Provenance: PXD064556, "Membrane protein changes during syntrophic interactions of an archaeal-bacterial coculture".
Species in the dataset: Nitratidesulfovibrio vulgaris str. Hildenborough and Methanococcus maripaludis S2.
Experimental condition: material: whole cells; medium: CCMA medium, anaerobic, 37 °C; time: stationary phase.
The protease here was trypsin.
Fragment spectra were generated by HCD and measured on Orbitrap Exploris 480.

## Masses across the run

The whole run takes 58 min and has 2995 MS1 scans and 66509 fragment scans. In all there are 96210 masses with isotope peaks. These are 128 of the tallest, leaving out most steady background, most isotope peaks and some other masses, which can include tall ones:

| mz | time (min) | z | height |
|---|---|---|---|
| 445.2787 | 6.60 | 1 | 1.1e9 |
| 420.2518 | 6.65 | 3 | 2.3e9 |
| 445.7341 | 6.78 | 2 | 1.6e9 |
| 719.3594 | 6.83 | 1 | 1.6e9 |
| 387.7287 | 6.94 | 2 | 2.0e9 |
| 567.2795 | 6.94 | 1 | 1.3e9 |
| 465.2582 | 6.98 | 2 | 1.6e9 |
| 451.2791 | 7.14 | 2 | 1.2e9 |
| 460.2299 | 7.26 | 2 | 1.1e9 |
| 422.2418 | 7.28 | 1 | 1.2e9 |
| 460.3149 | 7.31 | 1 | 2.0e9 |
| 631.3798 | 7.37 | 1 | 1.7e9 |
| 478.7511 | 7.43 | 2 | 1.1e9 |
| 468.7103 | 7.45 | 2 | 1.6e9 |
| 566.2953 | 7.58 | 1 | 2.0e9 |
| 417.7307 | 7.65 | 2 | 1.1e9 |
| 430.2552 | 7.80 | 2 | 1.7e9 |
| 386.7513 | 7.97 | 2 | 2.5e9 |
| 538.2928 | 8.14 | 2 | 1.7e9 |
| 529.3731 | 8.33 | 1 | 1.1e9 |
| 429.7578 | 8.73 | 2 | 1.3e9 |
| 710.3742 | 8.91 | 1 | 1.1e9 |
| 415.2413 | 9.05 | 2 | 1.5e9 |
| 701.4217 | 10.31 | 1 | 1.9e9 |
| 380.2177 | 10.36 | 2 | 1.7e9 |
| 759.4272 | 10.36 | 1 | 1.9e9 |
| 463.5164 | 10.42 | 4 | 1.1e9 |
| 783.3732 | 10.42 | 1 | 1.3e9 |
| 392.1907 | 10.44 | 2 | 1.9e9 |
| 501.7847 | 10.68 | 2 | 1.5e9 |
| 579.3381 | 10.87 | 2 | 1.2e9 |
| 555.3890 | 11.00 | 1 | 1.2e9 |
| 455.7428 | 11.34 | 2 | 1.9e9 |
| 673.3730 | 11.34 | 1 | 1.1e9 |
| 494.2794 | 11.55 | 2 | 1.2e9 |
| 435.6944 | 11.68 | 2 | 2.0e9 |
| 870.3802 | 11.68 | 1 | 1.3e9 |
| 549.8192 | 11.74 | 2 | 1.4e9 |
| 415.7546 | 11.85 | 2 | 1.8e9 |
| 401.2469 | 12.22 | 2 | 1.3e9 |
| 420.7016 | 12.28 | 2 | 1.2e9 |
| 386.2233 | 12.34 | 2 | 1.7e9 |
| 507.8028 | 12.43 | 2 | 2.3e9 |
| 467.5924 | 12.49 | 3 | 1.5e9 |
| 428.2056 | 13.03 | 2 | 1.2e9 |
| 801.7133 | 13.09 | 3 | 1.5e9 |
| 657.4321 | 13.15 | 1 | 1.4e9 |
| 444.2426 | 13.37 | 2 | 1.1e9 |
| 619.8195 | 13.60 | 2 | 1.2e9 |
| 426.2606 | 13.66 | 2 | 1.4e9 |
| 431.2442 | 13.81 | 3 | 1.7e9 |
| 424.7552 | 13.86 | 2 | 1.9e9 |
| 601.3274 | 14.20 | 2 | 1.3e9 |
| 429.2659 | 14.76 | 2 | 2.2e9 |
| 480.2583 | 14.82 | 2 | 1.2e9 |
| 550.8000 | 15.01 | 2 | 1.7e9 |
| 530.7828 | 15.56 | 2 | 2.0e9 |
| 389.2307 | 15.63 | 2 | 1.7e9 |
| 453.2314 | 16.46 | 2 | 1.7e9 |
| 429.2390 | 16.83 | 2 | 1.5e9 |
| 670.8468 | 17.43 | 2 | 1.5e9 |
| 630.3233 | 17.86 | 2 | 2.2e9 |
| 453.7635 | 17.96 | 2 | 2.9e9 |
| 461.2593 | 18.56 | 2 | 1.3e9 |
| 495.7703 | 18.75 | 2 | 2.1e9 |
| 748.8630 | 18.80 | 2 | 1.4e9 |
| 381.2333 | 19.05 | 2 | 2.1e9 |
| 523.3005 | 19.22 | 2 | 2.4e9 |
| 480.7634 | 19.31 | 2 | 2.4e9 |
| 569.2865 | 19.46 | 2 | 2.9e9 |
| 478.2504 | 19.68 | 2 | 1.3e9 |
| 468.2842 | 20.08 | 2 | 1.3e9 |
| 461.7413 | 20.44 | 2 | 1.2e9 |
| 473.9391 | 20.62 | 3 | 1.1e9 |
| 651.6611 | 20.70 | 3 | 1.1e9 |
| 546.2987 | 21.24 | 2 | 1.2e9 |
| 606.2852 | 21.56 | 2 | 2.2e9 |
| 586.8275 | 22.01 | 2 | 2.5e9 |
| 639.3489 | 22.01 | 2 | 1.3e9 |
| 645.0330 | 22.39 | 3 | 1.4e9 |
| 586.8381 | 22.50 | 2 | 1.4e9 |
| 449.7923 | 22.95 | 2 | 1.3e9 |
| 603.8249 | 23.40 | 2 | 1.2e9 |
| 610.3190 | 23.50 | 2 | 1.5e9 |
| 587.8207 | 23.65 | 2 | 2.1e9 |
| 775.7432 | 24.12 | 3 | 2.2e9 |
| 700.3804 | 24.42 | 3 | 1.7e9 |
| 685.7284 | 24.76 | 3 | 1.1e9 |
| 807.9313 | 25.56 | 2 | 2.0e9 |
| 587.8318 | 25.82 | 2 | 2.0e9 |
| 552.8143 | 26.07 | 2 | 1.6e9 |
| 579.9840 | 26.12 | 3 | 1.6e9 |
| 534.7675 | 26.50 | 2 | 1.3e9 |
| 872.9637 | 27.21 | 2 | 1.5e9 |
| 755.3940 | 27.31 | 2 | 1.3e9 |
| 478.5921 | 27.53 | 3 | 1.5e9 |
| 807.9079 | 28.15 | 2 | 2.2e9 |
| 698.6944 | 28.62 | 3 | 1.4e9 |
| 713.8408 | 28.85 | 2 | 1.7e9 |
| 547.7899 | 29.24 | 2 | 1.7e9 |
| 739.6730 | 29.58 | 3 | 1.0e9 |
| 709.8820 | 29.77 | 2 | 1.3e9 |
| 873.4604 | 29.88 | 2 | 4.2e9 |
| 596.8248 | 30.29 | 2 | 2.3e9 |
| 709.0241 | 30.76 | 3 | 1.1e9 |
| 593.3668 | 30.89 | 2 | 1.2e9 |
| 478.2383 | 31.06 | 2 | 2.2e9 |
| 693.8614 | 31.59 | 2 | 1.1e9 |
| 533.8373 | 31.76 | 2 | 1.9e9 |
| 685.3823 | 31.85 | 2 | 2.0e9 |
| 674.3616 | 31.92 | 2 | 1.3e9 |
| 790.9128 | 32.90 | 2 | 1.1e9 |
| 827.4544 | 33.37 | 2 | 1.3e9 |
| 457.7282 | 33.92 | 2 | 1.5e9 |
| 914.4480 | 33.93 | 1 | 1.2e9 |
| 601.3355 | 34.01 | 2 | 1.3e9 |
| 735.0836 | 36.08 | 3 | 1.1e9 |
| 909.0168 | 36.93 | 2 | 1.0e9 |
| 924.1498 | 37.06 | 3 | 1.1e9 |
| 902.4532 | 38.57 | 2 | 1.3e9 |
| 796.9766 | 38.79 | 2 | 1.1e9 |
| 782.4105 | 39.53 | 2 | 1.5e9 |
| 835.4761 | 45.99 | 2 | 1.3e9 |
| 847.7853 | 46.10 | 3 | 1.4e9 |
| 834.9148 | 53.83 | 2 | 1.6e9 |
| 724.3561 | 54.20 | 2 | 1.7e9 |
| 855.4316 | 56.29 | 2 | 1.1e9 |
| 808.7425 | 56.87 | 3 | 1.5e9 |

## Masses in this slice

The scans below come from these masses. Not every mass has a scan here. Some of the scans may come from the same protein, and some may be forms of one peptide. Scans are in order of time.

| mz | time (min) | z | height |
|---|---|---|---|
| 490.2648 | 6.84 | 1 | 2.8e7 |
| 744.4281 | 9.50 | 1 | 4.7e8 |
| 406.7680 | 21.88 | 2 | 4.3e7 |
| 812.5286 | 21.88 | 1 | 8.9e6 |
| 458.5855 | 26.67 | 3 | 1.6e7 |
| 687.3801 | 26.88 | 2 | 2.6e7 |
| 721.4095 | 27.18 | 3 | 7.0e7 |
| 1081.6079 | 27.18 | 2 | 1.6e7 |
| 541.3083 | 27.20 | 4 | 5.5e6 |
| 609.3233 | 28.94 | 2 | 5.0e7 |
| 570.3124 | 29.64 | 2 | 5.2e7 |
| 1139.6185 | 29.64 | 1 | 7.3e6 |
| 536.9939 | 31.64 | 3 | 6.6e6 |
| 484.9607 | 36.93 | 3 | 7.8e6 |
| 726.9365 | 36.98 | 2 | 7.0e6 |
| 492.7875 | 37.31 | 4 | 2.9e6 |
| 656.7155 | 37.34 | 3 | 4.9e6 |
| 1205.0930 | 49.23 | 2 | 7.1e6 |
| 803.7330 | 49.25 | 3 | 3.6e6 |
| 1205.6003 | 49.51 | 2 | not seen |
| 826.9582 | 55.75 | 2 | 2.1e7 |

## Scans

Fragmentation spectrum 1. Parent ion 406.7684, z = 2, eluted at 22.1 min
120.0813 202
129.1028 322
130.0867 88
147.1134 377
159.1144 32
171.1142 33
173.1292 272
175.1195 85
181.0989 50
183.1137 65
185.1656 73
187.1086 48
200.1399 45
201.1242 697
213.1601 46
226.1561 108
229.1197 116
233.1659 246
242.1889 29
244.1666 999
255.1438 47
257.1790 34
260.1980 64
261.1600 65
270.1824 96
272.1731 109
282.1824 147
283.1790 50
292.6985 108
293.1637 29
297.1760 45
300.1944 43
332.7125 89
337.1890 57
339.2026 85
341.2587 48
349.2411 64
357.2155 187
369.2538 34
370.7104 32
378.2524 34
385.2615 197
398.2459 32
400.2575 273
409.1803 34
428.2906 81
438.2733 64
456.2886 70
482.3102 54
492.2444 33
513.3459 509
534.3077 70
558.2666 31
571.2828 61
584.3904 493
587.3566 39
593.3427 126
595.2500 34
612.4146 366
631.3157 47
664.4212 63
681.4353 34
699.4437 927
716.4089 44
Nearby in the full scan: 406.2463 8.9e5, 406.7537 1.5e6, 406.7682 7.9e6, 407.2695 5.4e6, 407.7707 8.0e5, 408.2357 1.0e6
Peak labels: 147.1134 -> y1+ +K | 244.1666 -> y2+ +P | 400.2575 -> y4+ +GV | 513.3459 -> y5+ +I | 612.4146 -> y6+ +V | 699.4437 -> y7+ +S | 201.1242 -> b2+ +IS | 300.1944 -> b3+ +V | 129.1028 -> y1-H2O+ | 130.0867 -> y1-NH3+ | 226.1561 -> y2-H2O+ | 681.4353 -> y7-H2O+ | 183.1137 -> b2-H2O+ | 282.1824 -> b3-H2O+ | 173.1292 -> a2+ | 159.1144 -> internal SV-CO | 171.1142 -> internal IG | 185.1656 -> internal VI-CO | 187.1086 -> internal SV | 213.1601 -> internal VI | 270.1824 -> internal VIG | 357.2155 -> internal SVIG | 369.2538 -> internal VIGV
Sequence: ISVIGVPK (confidence 0.99)

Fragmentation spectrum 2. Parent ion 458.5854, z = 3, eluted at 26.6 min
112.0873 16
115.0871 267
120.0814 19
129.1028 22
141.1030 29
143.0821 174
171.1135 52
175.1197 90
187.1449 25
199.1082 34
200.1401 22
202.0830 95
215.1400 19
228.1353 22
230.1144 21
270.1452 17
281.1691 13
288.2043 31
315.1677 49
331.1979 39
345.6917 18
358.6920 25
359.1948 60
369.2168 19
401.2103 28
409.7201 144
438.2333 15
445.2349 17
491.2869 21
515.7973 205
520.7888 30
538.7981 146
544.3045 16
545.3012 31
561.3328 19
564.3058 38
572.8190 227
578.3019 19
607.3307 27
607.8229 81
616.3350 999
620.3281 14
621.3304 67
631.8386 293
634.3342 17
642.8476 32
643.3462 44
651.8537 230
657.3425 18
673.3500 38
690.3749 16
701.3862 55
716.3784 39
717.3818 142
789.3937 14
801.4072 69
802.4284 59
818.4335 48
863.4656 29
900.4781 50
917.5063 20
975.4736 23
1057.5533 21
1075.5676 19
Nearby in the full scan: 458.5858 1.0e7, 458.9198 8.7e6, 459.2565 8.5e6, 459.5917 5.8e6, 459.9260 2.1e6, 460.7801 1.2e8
Peak labels: 175.1197 -> y1+ +R | 561.3328 -> y4+ +VMR | 281.1691 -> y4++ | 690.3749 -> y5+ +E | 345.6917 -> y5++ | 818.4335 -> y6+ +Q | 409.7201 -> y6++ | 917.5063 -> y7+ +V | 515.7973 -> y8++ +I | 572.8190 -> y9++ +N | 616.3350 -> y10++ +S | 651.8537 -> y11++ +A | 143.0821 -> b2+ +AA | 230.1144 -> b3+ +S | 445.2349 -> y3-NH3+ | 544.3045 -> y4-NH3+ | 673.3500 -> y5-NH3+ | 801.4072 -> y6-NH3+ | 401.2103 -> y6-NH3++ | 900.4781 -> y7-NH3+ | 564.3058 -> y9-NH3++ | 607.3307 -> y10-H2O++ | 607.8229 -> y10-NH3++ | 642.8476 -> y11-H2O++ | 643.3462 -> y11-NH3++ | 115.0871 -> a2+ | 200.1401 -> internal NI-CO | 202.0830 -> internal SN | 228.1353 -> internal NI | 315.1677 -> internal SNI | 112.0873 -> immonium R-NH3
Sequence: AASNIVQEVMRR (confidence 0.99)

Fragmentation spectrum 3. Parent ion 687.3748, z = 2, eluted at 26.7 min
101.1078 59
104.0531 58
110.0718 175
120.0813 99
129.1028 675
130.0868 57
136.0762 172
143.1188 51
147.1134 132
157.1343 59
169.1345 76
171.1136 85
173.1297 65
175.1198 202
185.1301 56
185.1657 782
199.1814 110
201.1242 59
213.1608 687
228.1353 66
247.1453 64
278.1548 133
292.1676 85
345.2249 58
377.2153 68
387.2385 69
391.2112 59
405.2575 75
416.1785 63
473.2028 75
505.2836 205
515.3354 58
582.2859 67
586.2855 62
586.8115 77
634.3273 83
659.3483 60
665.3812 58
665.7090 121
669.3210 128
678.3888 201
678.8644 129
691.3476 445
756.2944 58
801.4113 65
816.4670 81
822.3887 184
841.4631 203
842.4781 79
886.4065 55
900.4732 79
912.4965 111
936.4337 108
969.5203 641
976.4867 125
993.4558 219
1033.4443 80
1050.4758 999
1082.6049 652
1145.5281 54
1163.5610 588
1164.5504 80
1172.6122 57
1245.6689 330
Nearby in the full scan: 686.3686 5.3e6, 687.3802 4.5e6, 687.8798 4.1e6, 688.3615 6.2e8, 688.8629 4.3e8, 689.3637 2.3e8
Peak labels: 175.1198 -> y1+ +R | 912.4965 -> b9+ | 801.4113 -> y6-NH3+ | 900.4732 -> y7-NH3+ | 678.8644 -> precursor-NH3++ | 104.0531 -> immonium M
Sequence: AASNIVQEVMRR (confidence 0.60)
Likely co-fragmented peptide: VLLGGNMGEGAVMK, charge 2, m/z 688.36; its peaks: 147.1134 -> y1+ | 213.1608 -> b2+ | 278.1548 -> y2+ | 505.2836 -> y5+ | 634.3273 -> y6+ | 691.3476 -> y7+ | 822.3887 -> y8+ | 936.4337 -> y9+ | 993.4558 -> y10+ | 1050.4758 -> y11+ | 1163.5610 -> y12+

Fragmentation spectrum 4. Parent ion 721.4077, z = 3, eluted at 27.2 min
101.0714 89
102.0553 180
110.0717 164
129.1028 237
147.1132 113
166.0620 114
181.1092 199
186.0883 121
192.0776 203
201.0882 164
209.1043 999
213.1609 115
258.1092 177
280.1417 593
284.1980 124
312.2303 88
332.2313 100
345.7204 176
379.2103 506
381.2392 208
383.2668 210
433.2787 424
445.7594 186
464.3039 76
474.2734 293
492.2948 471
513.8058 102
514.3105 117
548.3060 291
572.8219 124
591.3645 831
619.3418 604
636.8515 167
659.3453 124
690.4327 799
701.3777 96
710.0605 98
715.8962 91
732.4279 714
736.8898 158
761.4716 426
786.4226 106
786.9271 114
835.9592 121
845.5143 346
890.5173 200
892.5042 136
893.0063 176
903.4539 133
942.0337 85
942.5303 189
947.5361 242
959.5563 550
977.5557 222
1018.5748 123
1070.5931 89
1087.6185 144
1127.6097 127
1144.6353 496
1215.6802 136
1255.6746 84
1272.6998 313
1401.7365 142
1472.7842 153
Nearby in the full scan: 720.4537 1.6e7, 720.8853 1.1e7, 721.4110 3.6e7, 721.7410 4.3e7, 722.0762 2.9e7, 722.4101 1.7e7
Peak labels: 147.1132 -> y1+ +K | 332.2313 -> y3+ +GK | 433.2787 -> y4+ +T | 548.3060 -> y5+ +D | 619.3418 -> y6+ +A | 732.4279 -> y7+ +L | 845.5143 -> y8+ +L | 959.5563 -> y9+ +N | 1087.6185 -> y10+ +Q | 1144.6353 -> y11+ +G | 572.8219 -> y11++ | 1215.6802 -> y12+ +A | 1272.6998 -> y13+ +G | 636.8515 -> y13++ | 1401.7365 -> y14+ +E | 701.3777 -> y14++ | 1472.7842 -> y15+ +A | 736.8898 -> y15++ | 786.4226 -> y16++ +V | 835.9592 -> y17++ +V | 892.5042 -> y18++ +I | 942.0337 -> y19++ +V | 977.5557 -> y20++ +A | 209.1043 -> b2+ +AH | 280.1417 -> b3+ +A | 379.2103 -> b4+ +V | 492.2948 -> b5+ +I | 591.3645 -> b6+ +V | 690.4327 -> b7+ +V | 345.7204 -> b7++ | 761.4716 -> b8+ +A | 381.2392 -> b8++ | 890.5173 -> b9+ +E | 445.7594 -> b9++ | 947.5361 -> b10+ +G | 474.2734 -> b10++ | 1018.5748 -> b11+ +A | 659.3453 -> b14++ +GQN | 715.8962 -> b15++ +L | 129.1028 -> y1-H2O+ | 942.5303 -> y9-NH3+ | 1070.5931 -> y10-NH3+ | 1127.6097 -> y11-NH3+ | 1255.6746 -> y13-NH3+ | 181.1092 -> a2+ | 186.0883 -> internal GQ | 201.0882 -> internal AE | 213.1609 -> internal VI | 258.1092 -> internal AEG | 284.1980 -> internal AVI | 312.2303 -> internal VIV | 383.2668 -> internal AVIV | 101.0714 -> immonium Q | 102.0553 -> immonium E | 110.0717 -> immonium H | 786.9271 -> y16++ M+1 | 893.0063 -> y18++ M+1
Sequence: AHAVIVVAEGAGQNLLADTGKK (confidence 0.99)

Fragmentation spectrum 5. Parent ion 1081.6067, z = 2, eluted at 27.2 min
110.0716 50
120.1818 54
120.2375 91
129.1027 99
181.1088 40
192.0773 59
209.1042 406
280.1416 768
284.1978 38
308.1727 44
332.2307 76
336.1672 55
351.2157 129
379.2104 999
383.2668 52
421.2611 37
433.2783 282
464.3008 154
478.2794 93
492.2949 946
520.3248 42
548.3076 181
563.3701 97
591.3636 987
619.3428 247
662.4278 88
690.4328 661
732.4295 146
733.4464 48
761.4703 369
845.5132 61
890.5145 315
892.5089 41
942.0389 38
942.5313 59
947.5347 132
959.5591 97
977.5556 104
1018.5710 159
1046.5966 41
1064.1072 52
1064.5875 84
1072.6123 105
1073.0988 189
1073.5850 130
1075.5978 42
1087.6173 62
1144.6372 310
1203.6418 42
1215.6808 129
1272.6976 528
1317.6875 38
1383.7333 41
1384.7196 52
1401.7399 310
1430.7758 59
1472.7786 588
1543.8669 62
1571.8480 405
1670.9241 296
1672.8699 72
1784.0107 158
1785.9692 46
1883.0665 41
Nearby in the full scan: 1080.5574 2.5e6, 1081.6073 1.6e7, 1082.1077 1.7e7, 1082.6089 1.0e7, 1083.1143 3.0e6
The same neutral mass as scan 4, at another charge and at about the same time. Recurring here: scan 4's y11+, y12+, y13+, y14+, y15+, y18++, y19++ and y20++.
Peak labels: 332.2307 -> y3+ +GKK | 433.2783 -> y4+ +T | 548.3076 -> y5+ +D | 619.3428 -> y6+ +A | 732.4295 -> y7+ +L | 845.5132 -> y8+ +L | 959.5591 -> y9+ +N | 1087.6173 -> y10+ +Q | 1144.6372 -> y11+ +G | 1215.6808 -> y12+ +A | 1272.6976 -> y13+ +G | 1401.7399 -> y14+ +E | 1472.7786 -> y15+ +A | 1571.8480 -> y16+ +V | 1670.9241 -> y17+ +V | 1784.0107 -> y18+ +I | 892.5089 -> y18++ | 1883.0665 -> y19+ +V | 942.0389 -> y19++ | 977.5556 -> y20++ +A | 209.1042 -> b2+ +AH | 280.1416 -> b3+ +A | 379.2104 -> b4+ +V | 492.2949 -> b5+ +I | 591.3636 -> b6+ +V | 690.4328 -> b7+ +V | 761.4703 -> b8+ +A | 890.5145 -> b9+ +E | 947.5347 -> b10+ +G | 1018.5710 -> b11+ +A | 1075.5978 -> b12+ +G | 1317.6875 -> b14+ +QN | 1430.7758 -> b15+ +L | 1543.8669 -> b16+ +L | 129.1027 -> y1-H2O+ | 942.5313 -> y9-NH3+ | 1383.7333 -> y14-H2O+ | 1384.7196 -> y14-NH3+ | 181.1088 -> a2+ | 351.2157 -> a4+ | 464.3008 -> a5+ | 563.3701 -> a6+ | 1073.0988 -> precursor-NH3++ | 284.1978 -> internal AVI | 308.1727 -> internal HAV | 383.2668 -> internal AVIV | 421.2611 -> internal HAVI | 110.0716 -> immonium H
Sequence: AHAVIVVAEGAGQNLLADTGKK (confidence 0.99)

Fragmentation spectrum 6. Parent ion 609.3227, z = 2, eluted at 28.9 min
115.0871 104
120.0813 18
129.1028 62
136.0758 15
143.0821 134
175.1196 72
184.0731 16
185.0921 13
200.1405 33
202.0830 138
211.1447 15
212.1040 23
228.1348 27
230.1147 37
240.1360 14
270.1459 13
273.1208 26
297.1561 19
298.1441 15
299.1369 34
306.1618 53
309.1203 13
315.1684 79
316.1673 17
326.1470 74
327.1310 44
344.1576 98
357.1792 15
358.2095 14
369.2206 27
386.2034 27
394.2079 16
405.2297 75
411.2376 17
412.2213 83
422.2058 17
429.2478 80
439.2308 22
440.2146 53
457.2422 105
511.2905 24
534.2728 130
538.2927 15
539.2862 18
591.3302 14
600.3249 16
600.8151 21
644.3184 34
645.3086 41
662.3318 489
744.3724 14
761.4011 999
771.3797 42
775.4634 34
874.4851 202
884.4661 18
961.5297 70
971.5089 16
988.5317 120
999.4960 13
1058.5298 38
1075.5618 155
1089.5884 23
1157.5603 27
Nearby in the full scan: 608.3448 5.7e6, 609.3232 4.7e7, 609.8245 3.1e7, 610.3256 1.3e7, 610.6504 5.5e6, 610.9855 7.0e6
Relative to scan 2, this peptide measures about 156.10 Da lighter. Shared peaks include scan 2's b2+, b3+ and y1+. Moved by the same mass: scan 2's y4+ to 405.2297 (y3+ here), y5+ to 534.2728 (y4+ here), y6+ to 662.3318 (y5+ here), y7+ to 761.4011 (y6+ here).
Peak labels: 175.1196 -> y1+ +R | 306.1618 -> y2+ +M | 405.2297 -> y3+ +V | 534.2728 -> y4+ +E | 662.3318 -> y5+ +Q | 761.4011 -> y6+ +V | 874.4851 -> y7+ +I | 988.5317 -> y8+ +N | 1075.5618 -> y9+ +S | 143.0821 -> b2+ +AA | 230.1147 -> b3+ +S | 344.1576 -> b4+ +N | 457.2422 -> b5+ +I | 644.3184 -> y5-H2O+ | 645.3086 -> y5-NH3+ | 744.3724 -> y6-NH3+ | 971.5089 -> y8-NH3+ | 1058.5298 -> y9-NH3+ | 212.1040 -> b3-H2O+ | 326.1470 -> b4-H2O+ | 327.1310 -> b4-NH3+ | 439.2308 -> b5-H2O+ | 440.2146 -> b5-NH3+ | 539.2862 -> b6-NH3+ | 115.0871 -> a2+ | 429.2478 -> a5+ | 184.0731 -> internal SN-H2O | 200.1405 -> internal NI-CO | 202.0830 -> internal SN | 228.1348 -> internal NI | 273.1208 -> internal ASN | 297.1561 -> internal SNI-H2O | 315.1684 -> internal SNI | 357.1792 -> internal VQE | 386.2034 -> internal ASNI
Sequence: AASNIVQEVMR (confidence 0.99)

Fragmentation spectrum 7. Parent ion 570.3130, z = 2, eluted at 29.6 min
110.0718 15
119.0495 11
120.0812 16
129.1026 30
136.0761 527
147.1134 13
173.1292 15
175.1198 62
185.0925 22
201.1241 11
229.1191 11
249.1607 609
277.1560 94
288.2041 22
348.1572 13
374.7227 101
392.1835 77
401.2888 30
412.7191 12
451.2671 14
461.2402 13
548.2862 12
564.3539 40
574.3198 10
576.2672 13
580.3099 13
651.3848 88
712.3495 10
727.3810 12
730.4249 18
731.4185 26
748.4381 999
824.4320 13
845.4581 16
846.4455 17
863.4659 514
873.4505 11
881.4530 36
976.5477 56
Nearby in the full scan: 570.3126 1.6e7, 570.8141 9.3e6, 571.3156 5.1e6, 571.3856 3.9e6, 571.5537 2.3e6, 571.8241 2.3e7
Peak labels: 175.1198 -> y1+ +R | 288.2041 -> y2+ +I | 401.2888 -> y3+ +I | 564.3539 -> y4+ +Y | 651.3848 -> y5+ +S | 748.4381 -> y6+ +P | 374.7227 -> y6++ | 863.4659 -> y7+ +D | 976.5477 -> y8+ +I | 277.1560 -> b2+ +YI | 392.1835 -> b3+ +D | 576.2672 -> b5+ +PS | 730.4249 -> y6-H2O+ | 731.4185 -> y6-NH3+ | 845.4581 -> y7-H2O+ | 846.4455 -> y7-NH3+ | 249.1607 -> a2+ | 185.0925 -> internal PS | 201.1241 -> internal ID-CO | 229.1191 -> internal ID | 348.1572 -> internal PSY | 461.2402 -> internal PSYI | 136.0761 -> immonium Y
Sequence: YIDPSYIIR (confidence 0.99)

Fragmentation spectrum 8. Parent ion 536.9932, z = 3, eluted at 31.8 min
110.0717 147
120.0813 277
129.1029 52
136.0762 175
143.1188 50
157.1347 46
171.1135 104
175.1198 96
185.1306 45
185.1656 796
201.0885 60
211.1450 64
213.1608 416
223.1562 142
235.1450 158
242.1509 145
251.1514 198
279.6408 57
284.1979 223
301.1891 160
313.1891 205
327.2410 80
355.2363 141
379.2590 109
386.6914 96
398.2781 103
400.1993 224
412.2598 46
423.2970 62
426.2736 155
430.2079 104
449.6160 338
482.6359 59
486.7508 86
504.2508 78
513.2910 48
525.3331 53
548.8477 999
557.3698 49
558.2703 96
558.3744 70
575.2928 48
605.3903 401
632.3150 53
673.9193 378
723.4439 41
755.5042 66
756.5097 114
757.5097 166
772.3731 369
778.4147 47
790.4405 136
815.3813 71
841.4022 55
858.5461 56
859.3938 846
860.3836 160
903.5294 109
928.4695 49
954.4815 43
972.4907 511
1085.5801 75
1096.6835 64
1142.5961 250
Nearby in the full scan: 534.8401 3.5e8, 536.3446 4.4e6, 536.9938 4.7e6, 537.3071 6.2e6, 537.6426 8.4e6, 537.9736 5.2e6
Peak labels: 175.1198 -> y1+ +R | 757.5097 -> y6+ | 379.2590 -> y6++ | 1096.6835 -> y9+ +PLE | 548.8477 -> y9++ | 605.3903 -> y10++ +L | 673.9193 -> y11++ +H | 449.6160 -> y11+++ | 482.6359 -> y12+++ +V | 400.1993 -> b3+ +YVH | 513.2910 -> b4+ +L | 235.1450 -> a2+ | 110.0717 -> immonium H | 136.0762 -> immonium Y
Sequence: YVHLPLELVTLRR (confidence 0.99)

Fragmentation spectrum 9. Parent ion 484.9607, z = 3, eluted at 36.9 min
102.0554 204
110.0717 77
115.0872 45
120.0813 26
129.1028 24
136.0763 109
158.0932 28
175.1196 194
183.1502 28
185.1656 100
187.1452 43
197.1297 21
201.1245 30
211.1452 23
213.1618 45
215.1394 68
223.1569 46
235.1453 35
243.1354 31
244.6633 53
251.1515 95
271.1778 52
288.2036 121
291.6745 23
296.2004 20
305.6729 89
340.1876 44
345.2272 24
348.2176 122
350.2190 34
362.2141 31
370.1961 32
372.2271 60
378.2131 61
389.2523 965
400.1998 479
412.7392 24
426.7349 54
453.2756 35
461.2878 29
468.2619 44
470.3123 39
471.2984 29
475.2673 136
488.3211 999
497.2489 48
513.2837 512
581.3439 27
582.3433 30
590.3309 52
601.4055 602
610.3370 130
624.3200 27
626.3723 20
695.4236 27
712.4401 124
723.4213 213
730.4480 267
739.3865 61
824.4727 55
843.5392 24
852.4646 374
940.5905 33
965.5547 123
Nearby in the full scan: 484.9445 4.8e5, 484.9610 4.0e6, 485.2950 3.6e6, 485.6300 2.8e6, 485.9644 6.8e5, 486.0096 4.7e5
Compared with scan 8, this peptide measures about 156.10 Da lighter. The peaks in common include that scan's b3+, b4+ and y1+. Shifted by that mass: scan 8's y6+ to 601.4055 (y5+ here), y9+ to 940.5905 (y8+ here).
Peak labels: 175.1196 -> y1+ +R | 288.2036 -> y2+ +L | 389.2523 -> y3+ +T | 488.3211 -> y4+ +V | 244.6633 -> y4++ | 601.4055 -> y5+ +L | 730.4480 -> y6+ +E | 843.5392 -> y7+ +L | 940.5905 -> y8+ +P | 400.1998 -> b3+ +YVH | 513.2837 -> b4+ +L | 610.3370 -> b5+ +P | 305.6729 -> b5++ | 723.4213 -> b6+ +L | 362.2141 -> b6++ | 852.4646 -> b7+ +E | 426.7349 -> b7++ | 965.5547 -> b8+ +L | 158.0932 -> y1-NH3+ | 271.1778 -> y2-NH3+ | 372.2271 -> y3-NH3+ | 470.3123 -> y4-H2O+ | 471.2984 -> y4-NH3+ | 712.4401 -> y6-H2O+ | 235.1453 -> a2+ | 582.3433 -> a5+ | 695.4236 -> a6+ | 824.4727 -> a7+ | 183.1502 -> internal LP-CO | 185.1656 -> internal LV-CO | 187.1452 -> internal TL-CO | 197.1297 -> internal TL-H2O | 201.1245 -> internal VT | 211.1452 -> internal LP | 213.1618 -> internal LV | 215.1394 -> internal TL | 223.1569 -> internal HL-CO | 243.1354 -> internal LE | 251.1515 -> internal HL | 340.1876 -> internal PLE | 350.2190 -> internal VHL | 453.2756 -> internal LPLE | 461.2878 -> internal HLPL | 102.0554 -> immonium E | 110.0717 -> immonium H | 136.0763 -> immonium Y
Sequence: YVHLPLELVTLR (confidence 0.99)

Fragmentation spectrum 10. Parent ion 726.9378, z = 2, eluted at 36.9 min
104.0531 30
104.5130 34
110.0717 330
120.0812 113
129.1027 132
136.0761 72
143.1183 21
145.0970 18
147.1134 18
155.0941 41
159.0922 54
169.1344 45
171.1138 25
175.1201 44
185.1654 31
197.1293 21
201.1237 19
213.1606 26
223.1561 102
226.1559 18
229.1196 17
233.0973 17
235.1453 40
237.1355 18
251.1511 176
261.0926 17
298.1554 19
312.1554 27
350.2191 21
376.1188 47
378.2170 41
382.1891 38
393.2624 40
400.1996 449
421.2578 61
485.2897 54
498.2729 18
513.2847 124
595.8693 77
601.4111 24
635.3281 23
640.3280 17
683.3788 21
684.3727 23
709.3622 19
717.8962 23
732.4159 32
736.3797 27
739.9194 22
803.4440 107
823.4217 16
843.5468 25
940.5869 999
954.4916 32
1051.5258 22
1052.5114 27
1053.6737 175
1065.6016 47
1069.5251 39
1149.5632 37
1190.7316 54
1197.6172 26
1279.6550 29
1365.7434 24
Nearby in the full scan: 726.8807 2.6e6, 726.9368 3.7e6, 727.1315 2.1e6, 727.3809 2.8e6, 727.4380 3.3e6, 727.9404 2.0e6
The same neutral mass as scan 9, at another charge and at about the same time. Recurring here: that scan's b3+, b4+, y1+, y5+ and y8+.
Peak labels: 175.1201 -> y1+ +R | 601.4111 -> y5+ | 940.5869 -> y8+ +PLE | 1053.6737 -> y9+ +L | 1190.7316 -> y10+ +H | 595.8693 -> y10++ | 400.1996 -> b3+ +YVH | 513.2847 -> b4+ +L | 382.1891 -> b3-H2O+ | 235.1453 -> a2+ | 485.2897 -> a4+ | 185.1654 -> internal LV-CO | 201.1237 -> internal VT | 213.1606 -> internal LV | 223.1561 -> internal HL-CO | 237.1355 -> internal VH | 251.1511 -> internal HL | 350.2191 -> internal VHL | 110.0717 -> immonium H | 136.0761 -> immonium Y
Sequence: YVHLPLELVTLR (confidence 0.90)

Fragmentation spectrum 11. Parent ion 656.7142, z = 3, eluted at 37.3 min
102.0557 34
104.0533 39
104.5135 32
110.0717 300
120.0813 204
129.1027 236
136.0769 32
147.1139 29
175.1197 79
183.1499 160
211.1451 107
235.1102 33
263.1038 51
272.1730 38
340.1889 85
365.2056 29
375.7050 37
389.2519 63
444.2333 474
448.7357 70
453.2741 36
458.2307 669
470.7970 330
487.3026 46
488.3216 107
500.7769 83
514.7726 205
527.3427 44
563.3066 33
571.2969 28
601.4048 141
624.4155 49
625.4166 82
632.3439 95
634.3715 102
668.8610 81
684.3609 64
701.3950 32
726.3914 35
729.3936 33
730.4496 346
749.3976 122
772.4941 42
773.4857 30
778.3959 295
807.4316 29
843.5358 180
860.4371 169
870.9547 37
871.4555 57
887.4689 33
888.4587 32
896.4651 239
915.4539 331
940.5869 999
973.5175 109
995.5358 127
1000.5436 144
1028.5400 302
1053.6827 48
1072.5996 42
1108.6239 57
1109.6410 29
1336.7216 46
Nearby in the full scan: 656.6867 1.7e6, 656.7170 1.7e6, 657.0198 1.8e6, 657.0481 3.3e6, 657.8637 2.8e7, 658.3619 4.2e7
Compared with scan 10, this peptide measures about 515.26 Da heavier. Recurring here: scan 10's y1+, y5+ and y8+. Shifted by that mass: that scan's b3+ to 915.4539 (b7+ here), b4+ to 1028.5400 (b8+ here).
Peak labels: 175.1197 -> y1+ +R | 389.2519 -> y3+ +TL | 488.3216 -> y4+ +V | 601.4048 -> y5+ +L | 730.4496 -> y6+ +E | 843.5358 -> y7+ +L | 940.5869 -> y8+ +P | 470.7970 -> y8++ | 527.3427 -> y9++ +L | 778.3959 -> b6+ | 915.4539 -> b7+ +H | 458.2307 -> b7++ | 1028.5400 -> b8+ +L | 514.7726 -> b8++ | 684.3609 -> b11++ +PLE | 1000.5436 -> a8+ | 183.1499 -> internal LP-CO | 211.1451 -> internal LP | 340.1889 -> internal PLE | 453.2741 -> internal LPLE | 102.0557 -> immonium E | 104.0533 -> immonium M | 110.0717 -> immonium H | 136.0769 -> immonium Y
Sequence: LMDRYVHLPLELVTLR (confidence 0.99)

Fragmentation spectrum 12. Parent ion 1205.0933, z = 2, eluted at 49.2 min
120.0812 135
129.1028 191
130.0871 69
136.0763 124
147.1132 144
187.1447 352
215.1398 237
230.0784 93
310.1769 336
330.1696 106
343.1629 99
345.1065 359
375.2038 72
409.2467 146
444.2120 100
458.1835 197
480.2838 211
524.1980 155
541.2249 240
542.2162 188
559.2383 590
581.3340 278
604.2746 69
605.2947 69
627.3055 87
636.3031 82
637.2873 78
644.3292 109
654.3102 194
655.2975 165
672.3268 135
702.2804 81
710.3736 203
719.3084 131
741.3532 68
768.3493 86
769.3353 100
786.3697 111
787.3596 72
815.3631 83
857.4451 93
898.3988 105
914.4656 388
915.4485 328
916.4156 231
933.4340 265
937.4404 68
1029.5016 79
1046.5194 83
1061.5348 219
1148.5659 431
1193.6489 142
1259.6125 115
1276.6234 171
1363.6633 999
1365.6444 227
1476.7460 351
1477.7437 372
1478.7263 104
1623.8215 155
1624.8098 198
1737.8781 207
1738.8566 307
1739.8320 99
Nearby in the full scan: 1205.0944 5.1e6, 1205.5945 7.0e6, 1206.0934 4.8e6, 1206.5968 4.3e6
Peak labels: 147.1132 -> y1+ +K | 310.1769 -> y2+ +Y | 409.2467 -> y3+ +V | 480.2838 -> y4+ +A | 581.3340 -> y5+ +T | 710.3736 -> y6+ +E | 857.4451 -> y7+ +F | 914.4656 -> y8+ +G | 1061.5348 -> y9+ +F | 1148.5659 -> y10+ +S | 1276.6234 -> y11+ +Q | 1363.6633 -> y12+ +S | 1476.7460 -> y13+ +I | 1623.8215 -> y14+ +F | 215.1398 -> b2+ +TI | 330.1696 -> b3+ +D | 444.2120 -> b4+ +N | 559.2383 -> b5+ +D | 672.3268 -> b6+ +I | 786.3697 -> b7+ +N | 933.4340 -> b8+ +F | 1046.5194 -> b9+ +I | 129.1028 -> y1-H2O+ | 130.0871 -> y1-NH3+ | 1259.6125 -> y11-NH3+ | 541.2249 -> b5-H2O+ | 542.2162 -> b5-NH3+ | 654.3102 -> b6-H2O+ | 655.2975 -> b6-NH3+ | 768.3493 -> b7-H2O+ | 769.3353 -> b7-NH3+ | 916.4156 -> b8-NH3+ | 1029.5016 -> b9-NH3+ | 187.1447 -> a2+ | 644.3292 -> a6+ | 230.0784 -> internal DN | 343.1629 -> internal IDN | 345.1065 -> internal DND | 375.2038 -> internal INF | 120.0812 -> immonium F | 136.0763 -> immonium Y | 1477.7437 -> y13+ M+1
Sequence: TIDNDINFISQSFGFETAVYK (confidence 0.99)

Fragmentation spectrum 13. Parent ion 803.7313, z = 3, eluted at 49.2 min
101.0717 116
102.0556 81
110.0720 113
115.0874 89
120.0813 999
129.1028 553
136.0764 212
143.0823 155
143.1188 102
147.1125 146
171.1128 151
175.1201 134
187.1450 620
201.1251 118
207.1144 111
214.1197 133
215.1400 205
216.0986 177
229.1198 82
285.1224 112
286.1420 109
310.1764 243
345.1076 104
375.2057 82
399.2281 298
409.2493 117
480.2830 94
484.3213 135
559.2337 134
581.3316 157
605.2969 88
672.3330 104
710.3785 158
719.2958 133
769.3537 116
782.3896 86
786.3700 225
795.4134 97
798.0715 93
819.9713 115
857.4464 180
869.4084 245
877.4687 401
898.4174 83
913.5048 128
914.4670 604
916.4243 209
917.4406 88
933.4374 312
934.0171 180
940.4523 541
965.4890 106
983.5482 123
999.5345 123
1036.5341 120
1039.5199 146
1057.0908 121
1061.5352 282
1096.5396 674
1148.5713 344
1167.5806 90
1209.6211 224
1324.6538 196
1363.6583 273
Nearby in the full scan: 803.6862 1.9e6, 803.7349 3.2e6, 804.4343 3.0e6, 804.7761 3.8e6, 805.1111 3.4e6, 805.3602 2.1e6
Same neutral mass as scan 12, at another charge and at about the same time. Recurring here: scan 12's y4+, y5+, y6+, y7+, y8+, y9+, y10+ and y12+.
Peak labels: 147.1125 -> y1+ +K | 310.1764 -> y2+ +Y | 409.2493 -> y3+ +V | 480.2830 -> y4+ +A | 581.3316 -> y5+ +T | 710.3785 -> y6+ +E | 857.4464 -> y7+ +F | 914.4670 -> y8+ +G | 1061.5352 -> y9+ +F | 1148.5713 -> y10+ +S | 1363.6583 -> y12+ +SQ | 215.1400 -> b2+ +TI | 559.2337 -> b5+ +DND | 672.3330 -> b6+ +I | 786.3700 -> b7+ +N | 933.4374 -> b8+ +F | 129.1028 -> y1-H2O+ | 916.4243 -> b8-NH3+ | 187.1450 -> a2+ | 201.1251 -> internal IS | 216.0986 -> internal SQ | 229.1198 -> internal ID | 345.1076 -> internal DND | 375.2057 -> internal INF | 101.0717 -> immonium Q | 102.0556 -> immonium E | 120.0813 -> immonium F | 136.0764 -> immonium Y
Sequence: TIDNDINFISQSFGFETAVYK (confidence 0.99)
Likely co-fragmented peptide: LGLDLGVASFEDMLK, charge 2, m/z 804.43; its peaks: 171.1128 -> b2+ | 399.2281 -> b4+ | 869.4084 -> y7+ | 940.4523 -> y8+ | 1039.5199 -> y9+ | 1096.5396 -> y10+ | 1209.6211 -> y11+ | 1324.6538 -> y12+

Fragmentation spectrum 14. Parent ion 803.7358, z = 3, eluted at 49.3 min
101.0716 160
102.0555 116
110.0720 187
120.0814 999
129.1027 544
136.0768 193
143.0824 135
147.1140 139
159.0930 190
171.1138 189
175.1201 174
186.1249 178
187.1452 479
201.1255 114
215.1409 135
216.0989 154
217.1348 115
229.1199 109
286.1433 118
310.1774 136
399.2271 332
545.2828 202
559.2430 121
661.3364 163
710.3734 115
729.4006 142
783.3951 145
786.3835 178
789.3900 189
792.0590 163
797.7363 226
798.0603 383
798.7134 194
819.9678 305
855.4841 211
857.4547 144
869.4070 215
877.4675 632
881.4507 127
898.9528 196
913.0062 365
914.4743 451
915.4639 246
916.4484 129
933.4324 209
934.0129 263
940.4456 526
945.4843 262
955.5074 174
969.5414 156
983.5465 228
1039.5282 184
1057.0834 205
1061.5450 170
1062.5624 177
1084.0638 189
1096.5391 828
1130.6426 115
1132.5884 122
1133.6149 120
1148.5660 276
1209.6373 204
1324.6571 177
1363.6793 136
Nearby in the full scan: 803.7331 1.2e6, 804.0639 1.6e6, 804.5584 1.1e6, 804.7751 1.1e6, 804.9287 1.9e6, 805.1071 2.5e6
Same precursor as scan 13 and at about the same time. The peaks in common include that scan's y1+, y2+, y6+, y7+, y8+, y9+, y10+ and y12+.
Peak labels: 147.1140 -> y1+ +K | 310.1774 -> y2+ +Y | 710.3734 -> y6+ | 857.4547 -> y7+ +F | 914.4743 -> y8+ +G | 1061.5450 -> y9+ +F | 1148.5660 -> y10+ +S | 1363.6793 -> y12+ +SQ | 215.1409 -> b2+ +TI | 559.2430 -> b5+ +DND | 786.3835 -> b7+ +IN | 933.4324 -> b8+ +F | 129.1027 -> y1-H2O+ | 187.1452 -> a2+ | 797.7363 -> precursor-H2O+++ | 798.0603 -> precursor-NH3+++ | 101.0716 -> immonium Q | 102.0555 -> immonium E | 120.0814 -> immonium F | 136.0768 -> immonium Y
Sequence: TIDNDINFISQSFGFETAVYK (confidence 0.90)
Likely co-fragmented peptide: LGLDLGVASFEDMLK, charge 2, m/z 804.43; its peaks: 171.1138 -> b2+ | 399.2271 -> b4+ | 1039.5282 -> y9+ | 1096.5391 -> y10+ | 1209.6373 -> y11+ | 1324.6571 -> y12+

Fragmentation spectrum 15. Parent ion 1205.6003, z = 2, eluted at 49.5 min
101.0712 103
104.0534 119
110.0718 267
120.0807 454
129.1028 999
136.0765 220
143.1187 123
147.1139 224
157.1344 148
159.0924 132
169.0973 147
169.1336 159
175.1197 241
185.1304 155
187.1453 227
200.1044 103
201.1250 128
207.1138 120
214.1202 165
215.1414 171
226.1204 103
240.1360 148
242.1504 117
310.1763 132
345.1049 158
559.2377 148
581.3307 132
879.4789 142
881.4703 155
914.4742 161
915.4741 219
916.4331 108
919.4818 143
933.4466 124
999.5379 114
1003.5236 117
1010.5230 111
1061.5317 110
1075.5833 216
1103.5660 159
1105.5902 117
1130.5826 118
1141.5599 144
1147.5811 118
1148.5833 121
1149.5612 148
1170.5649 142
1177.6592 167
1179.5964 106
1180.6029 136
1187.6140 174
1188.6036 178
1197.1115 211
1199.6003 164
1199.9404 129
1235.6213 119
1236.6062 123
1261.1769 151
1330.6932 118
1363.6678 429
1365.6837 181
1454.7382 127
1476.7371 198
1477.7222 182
Peak labels: 147.1139 -> y1+ +K | 310.1763 -> y2+ +Y | 581.3307 -> y5+ +TAV | 914.4742 -> y8+ +GFE | 1061.5317 -> y9+ +F | 1148.5833 -> y10+ +S | 1363.6678 -> y12+ +SQ | 1476.7371 -> y13+ +I | 215.1414 -> b2+ +TI | 559.2377 -> b5+ +DND | 933.4466 -> b8+ +INF | 129.1028 -> y1-H2O+ | 1477.7222 -> b13-H2O+ | 187.1453 -> a2+ | 345.1049 -> internal DND | 101.0712 -> immonium Q | 120.0807 -> immonium F | 136.0765 -> immonium Y | 915.4741 -> y8+ M+1
Sequence: TIDNDINFISQSFGFETAVYK with an M+1 precursor (confidence 0.98)

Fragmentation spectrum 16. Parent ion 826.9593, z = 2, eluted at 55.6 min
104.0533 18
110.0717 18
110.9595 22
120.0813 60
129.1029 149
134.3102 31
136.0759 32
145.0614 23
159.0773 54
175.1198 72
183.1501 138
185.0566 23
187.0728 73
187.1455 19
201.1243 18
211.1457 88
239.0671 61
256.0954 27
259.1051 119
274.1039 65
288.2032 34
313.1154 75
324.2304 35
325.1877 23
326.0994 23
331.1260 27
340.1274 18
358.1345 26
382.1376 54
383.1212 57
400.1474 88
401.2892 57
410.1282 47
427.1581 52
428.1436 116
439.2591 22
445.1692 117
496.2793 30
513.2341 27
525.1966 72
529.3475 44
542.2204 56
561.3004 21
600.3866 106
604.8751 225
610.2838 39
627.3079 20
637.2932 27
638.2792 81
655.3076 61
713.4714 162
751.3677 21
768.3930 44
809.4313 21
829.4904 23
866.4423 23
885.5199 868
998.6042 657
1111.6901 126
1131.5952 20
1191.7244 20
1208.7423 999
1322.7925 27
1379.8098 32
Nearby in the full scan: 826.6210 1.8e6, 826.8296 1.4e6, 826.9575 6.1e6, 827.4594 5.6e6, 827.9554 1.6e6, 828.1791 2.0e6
Peak labels: 175.1198 -> y1+ +R | 288.2032 -> y2+ +L | 401.2892 -> y3+ +L | 529.3475 -> y4+ +Q | 600.3866 -> y5+ +A | 713.4714 -> y6+ +I | 885.5199 -> y8+ +GD | 998.6042 -> y9+ +L | 1111.6901 -> y10+ +I | 1208.7423 -> y11+ +P | 604.8751 -> y11++ | 1322.7925 -> y12+ +N | 1379.8098 -> y13+ +G | 187.0728 -> b2+ +DA | 274.1039 -> b3+ +S | 331.1260 -> b4+ +G | 445.1692 -> b5+ +N | 542.2204 -> b6+ +P | 655.3076 -> b7+ +I | 768.3930 -> b8+ +L | 1191.7244 -> y11-NH3+ | 256.0954 -> b3-H2O+ | 313.1154 -> b4-H2O+ | 427.1581 -> b5-H2O+ | 428.1436 -> b5-NH3+ | 525.1966 -> b6-NH3+ | 637.2932 -> b7-H2O+ | 638.2792 -> b7-NH3+ | 751.3677 -> b8-NH3+ | 159.0773 -> a2+ | 145.0614 -> internal SG | 183.1501 -> internal PI-CO | 211.1457 -> internal PI | 259.1051 -> internal SGN | 324.2304 -> internal PIL | 325.1877 -> internal NPI | 496.2793 -> internal PILGD
Sequence: DASGNPILGDIAQLLR (confidence 0.99)

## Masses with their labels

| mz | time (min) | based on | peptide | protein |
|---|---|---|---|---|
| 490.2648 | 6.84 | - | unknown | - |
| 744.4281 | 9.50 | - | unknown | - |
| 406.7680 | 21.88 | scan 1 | ISVIGVPK | pfkA |
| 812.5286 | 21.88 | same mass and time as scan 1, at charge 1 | ISVIGVPK | pfkA |
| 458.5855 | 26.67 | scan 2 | AASNIVQEVMRR | pfkA |
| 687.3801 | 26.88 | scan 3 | AASNIVQEVMRR (uncertain) | pfkA, if the peptide is right |
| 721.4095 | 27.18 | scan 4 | AHAVIVVAEGAGQNLLADTGKK | pfkA |
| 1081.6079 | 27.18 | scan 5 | AHAVIVVAEGAGQNLLADTGKK | pfkA |
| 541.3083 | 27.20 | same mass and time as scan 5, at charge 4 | AHAVIVVAEGAGQNLLADTGKK | pfkA |
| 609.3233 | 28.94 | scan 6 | AASNIVQEVMR | pfkA |
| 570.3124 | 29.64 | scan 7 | YIDPSYIIR | pfkA |
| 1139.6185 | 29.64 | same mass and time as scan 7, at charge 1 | YIDPSYIIR | pfkA |
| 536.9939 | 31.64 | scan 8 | YVHLPLELVTLRR | pfkA |
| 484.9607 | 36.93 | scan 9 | YVHLPLELVTLR | pfkA |
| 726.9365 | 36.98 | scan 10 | YVHLPLELVTLR | pfkA |
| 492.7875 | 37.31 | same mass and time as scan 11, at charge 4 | LMDRYVHLPLELVTLR | pfkA |
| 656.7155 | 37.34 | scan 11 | LMDRYVHLPLELVTLR | pfkA |
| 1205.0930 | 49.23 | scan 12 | TIDNDINFISQSFGFETAVYK | pfkA |
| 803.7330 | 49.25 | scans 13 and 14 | TIDNDINFISQSFGFETAVYK | pfkA |
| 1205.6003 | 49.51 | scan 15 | TIDNDINFISQSFGFETAVYK with an M+1 precursor | pfkA |
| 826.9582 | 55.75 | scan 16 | DASGNPILGDIAQLLR | pfkA |

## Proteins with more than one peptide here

- Scans 1, 2, 4, 5, 6, 7, 8, 9, 10, 11, 12, 13, 14, 15 and 16: 10 peptides of ATP-dependent 6-phosphofructokinase (pfkA, Q72AD6, Nitratidesulfovibrio vulgaris). These scans cover residues 183-194, 198-226, 299-336, 354-362 and 397-413 of its 444 residues. Scan 3 may belong here too.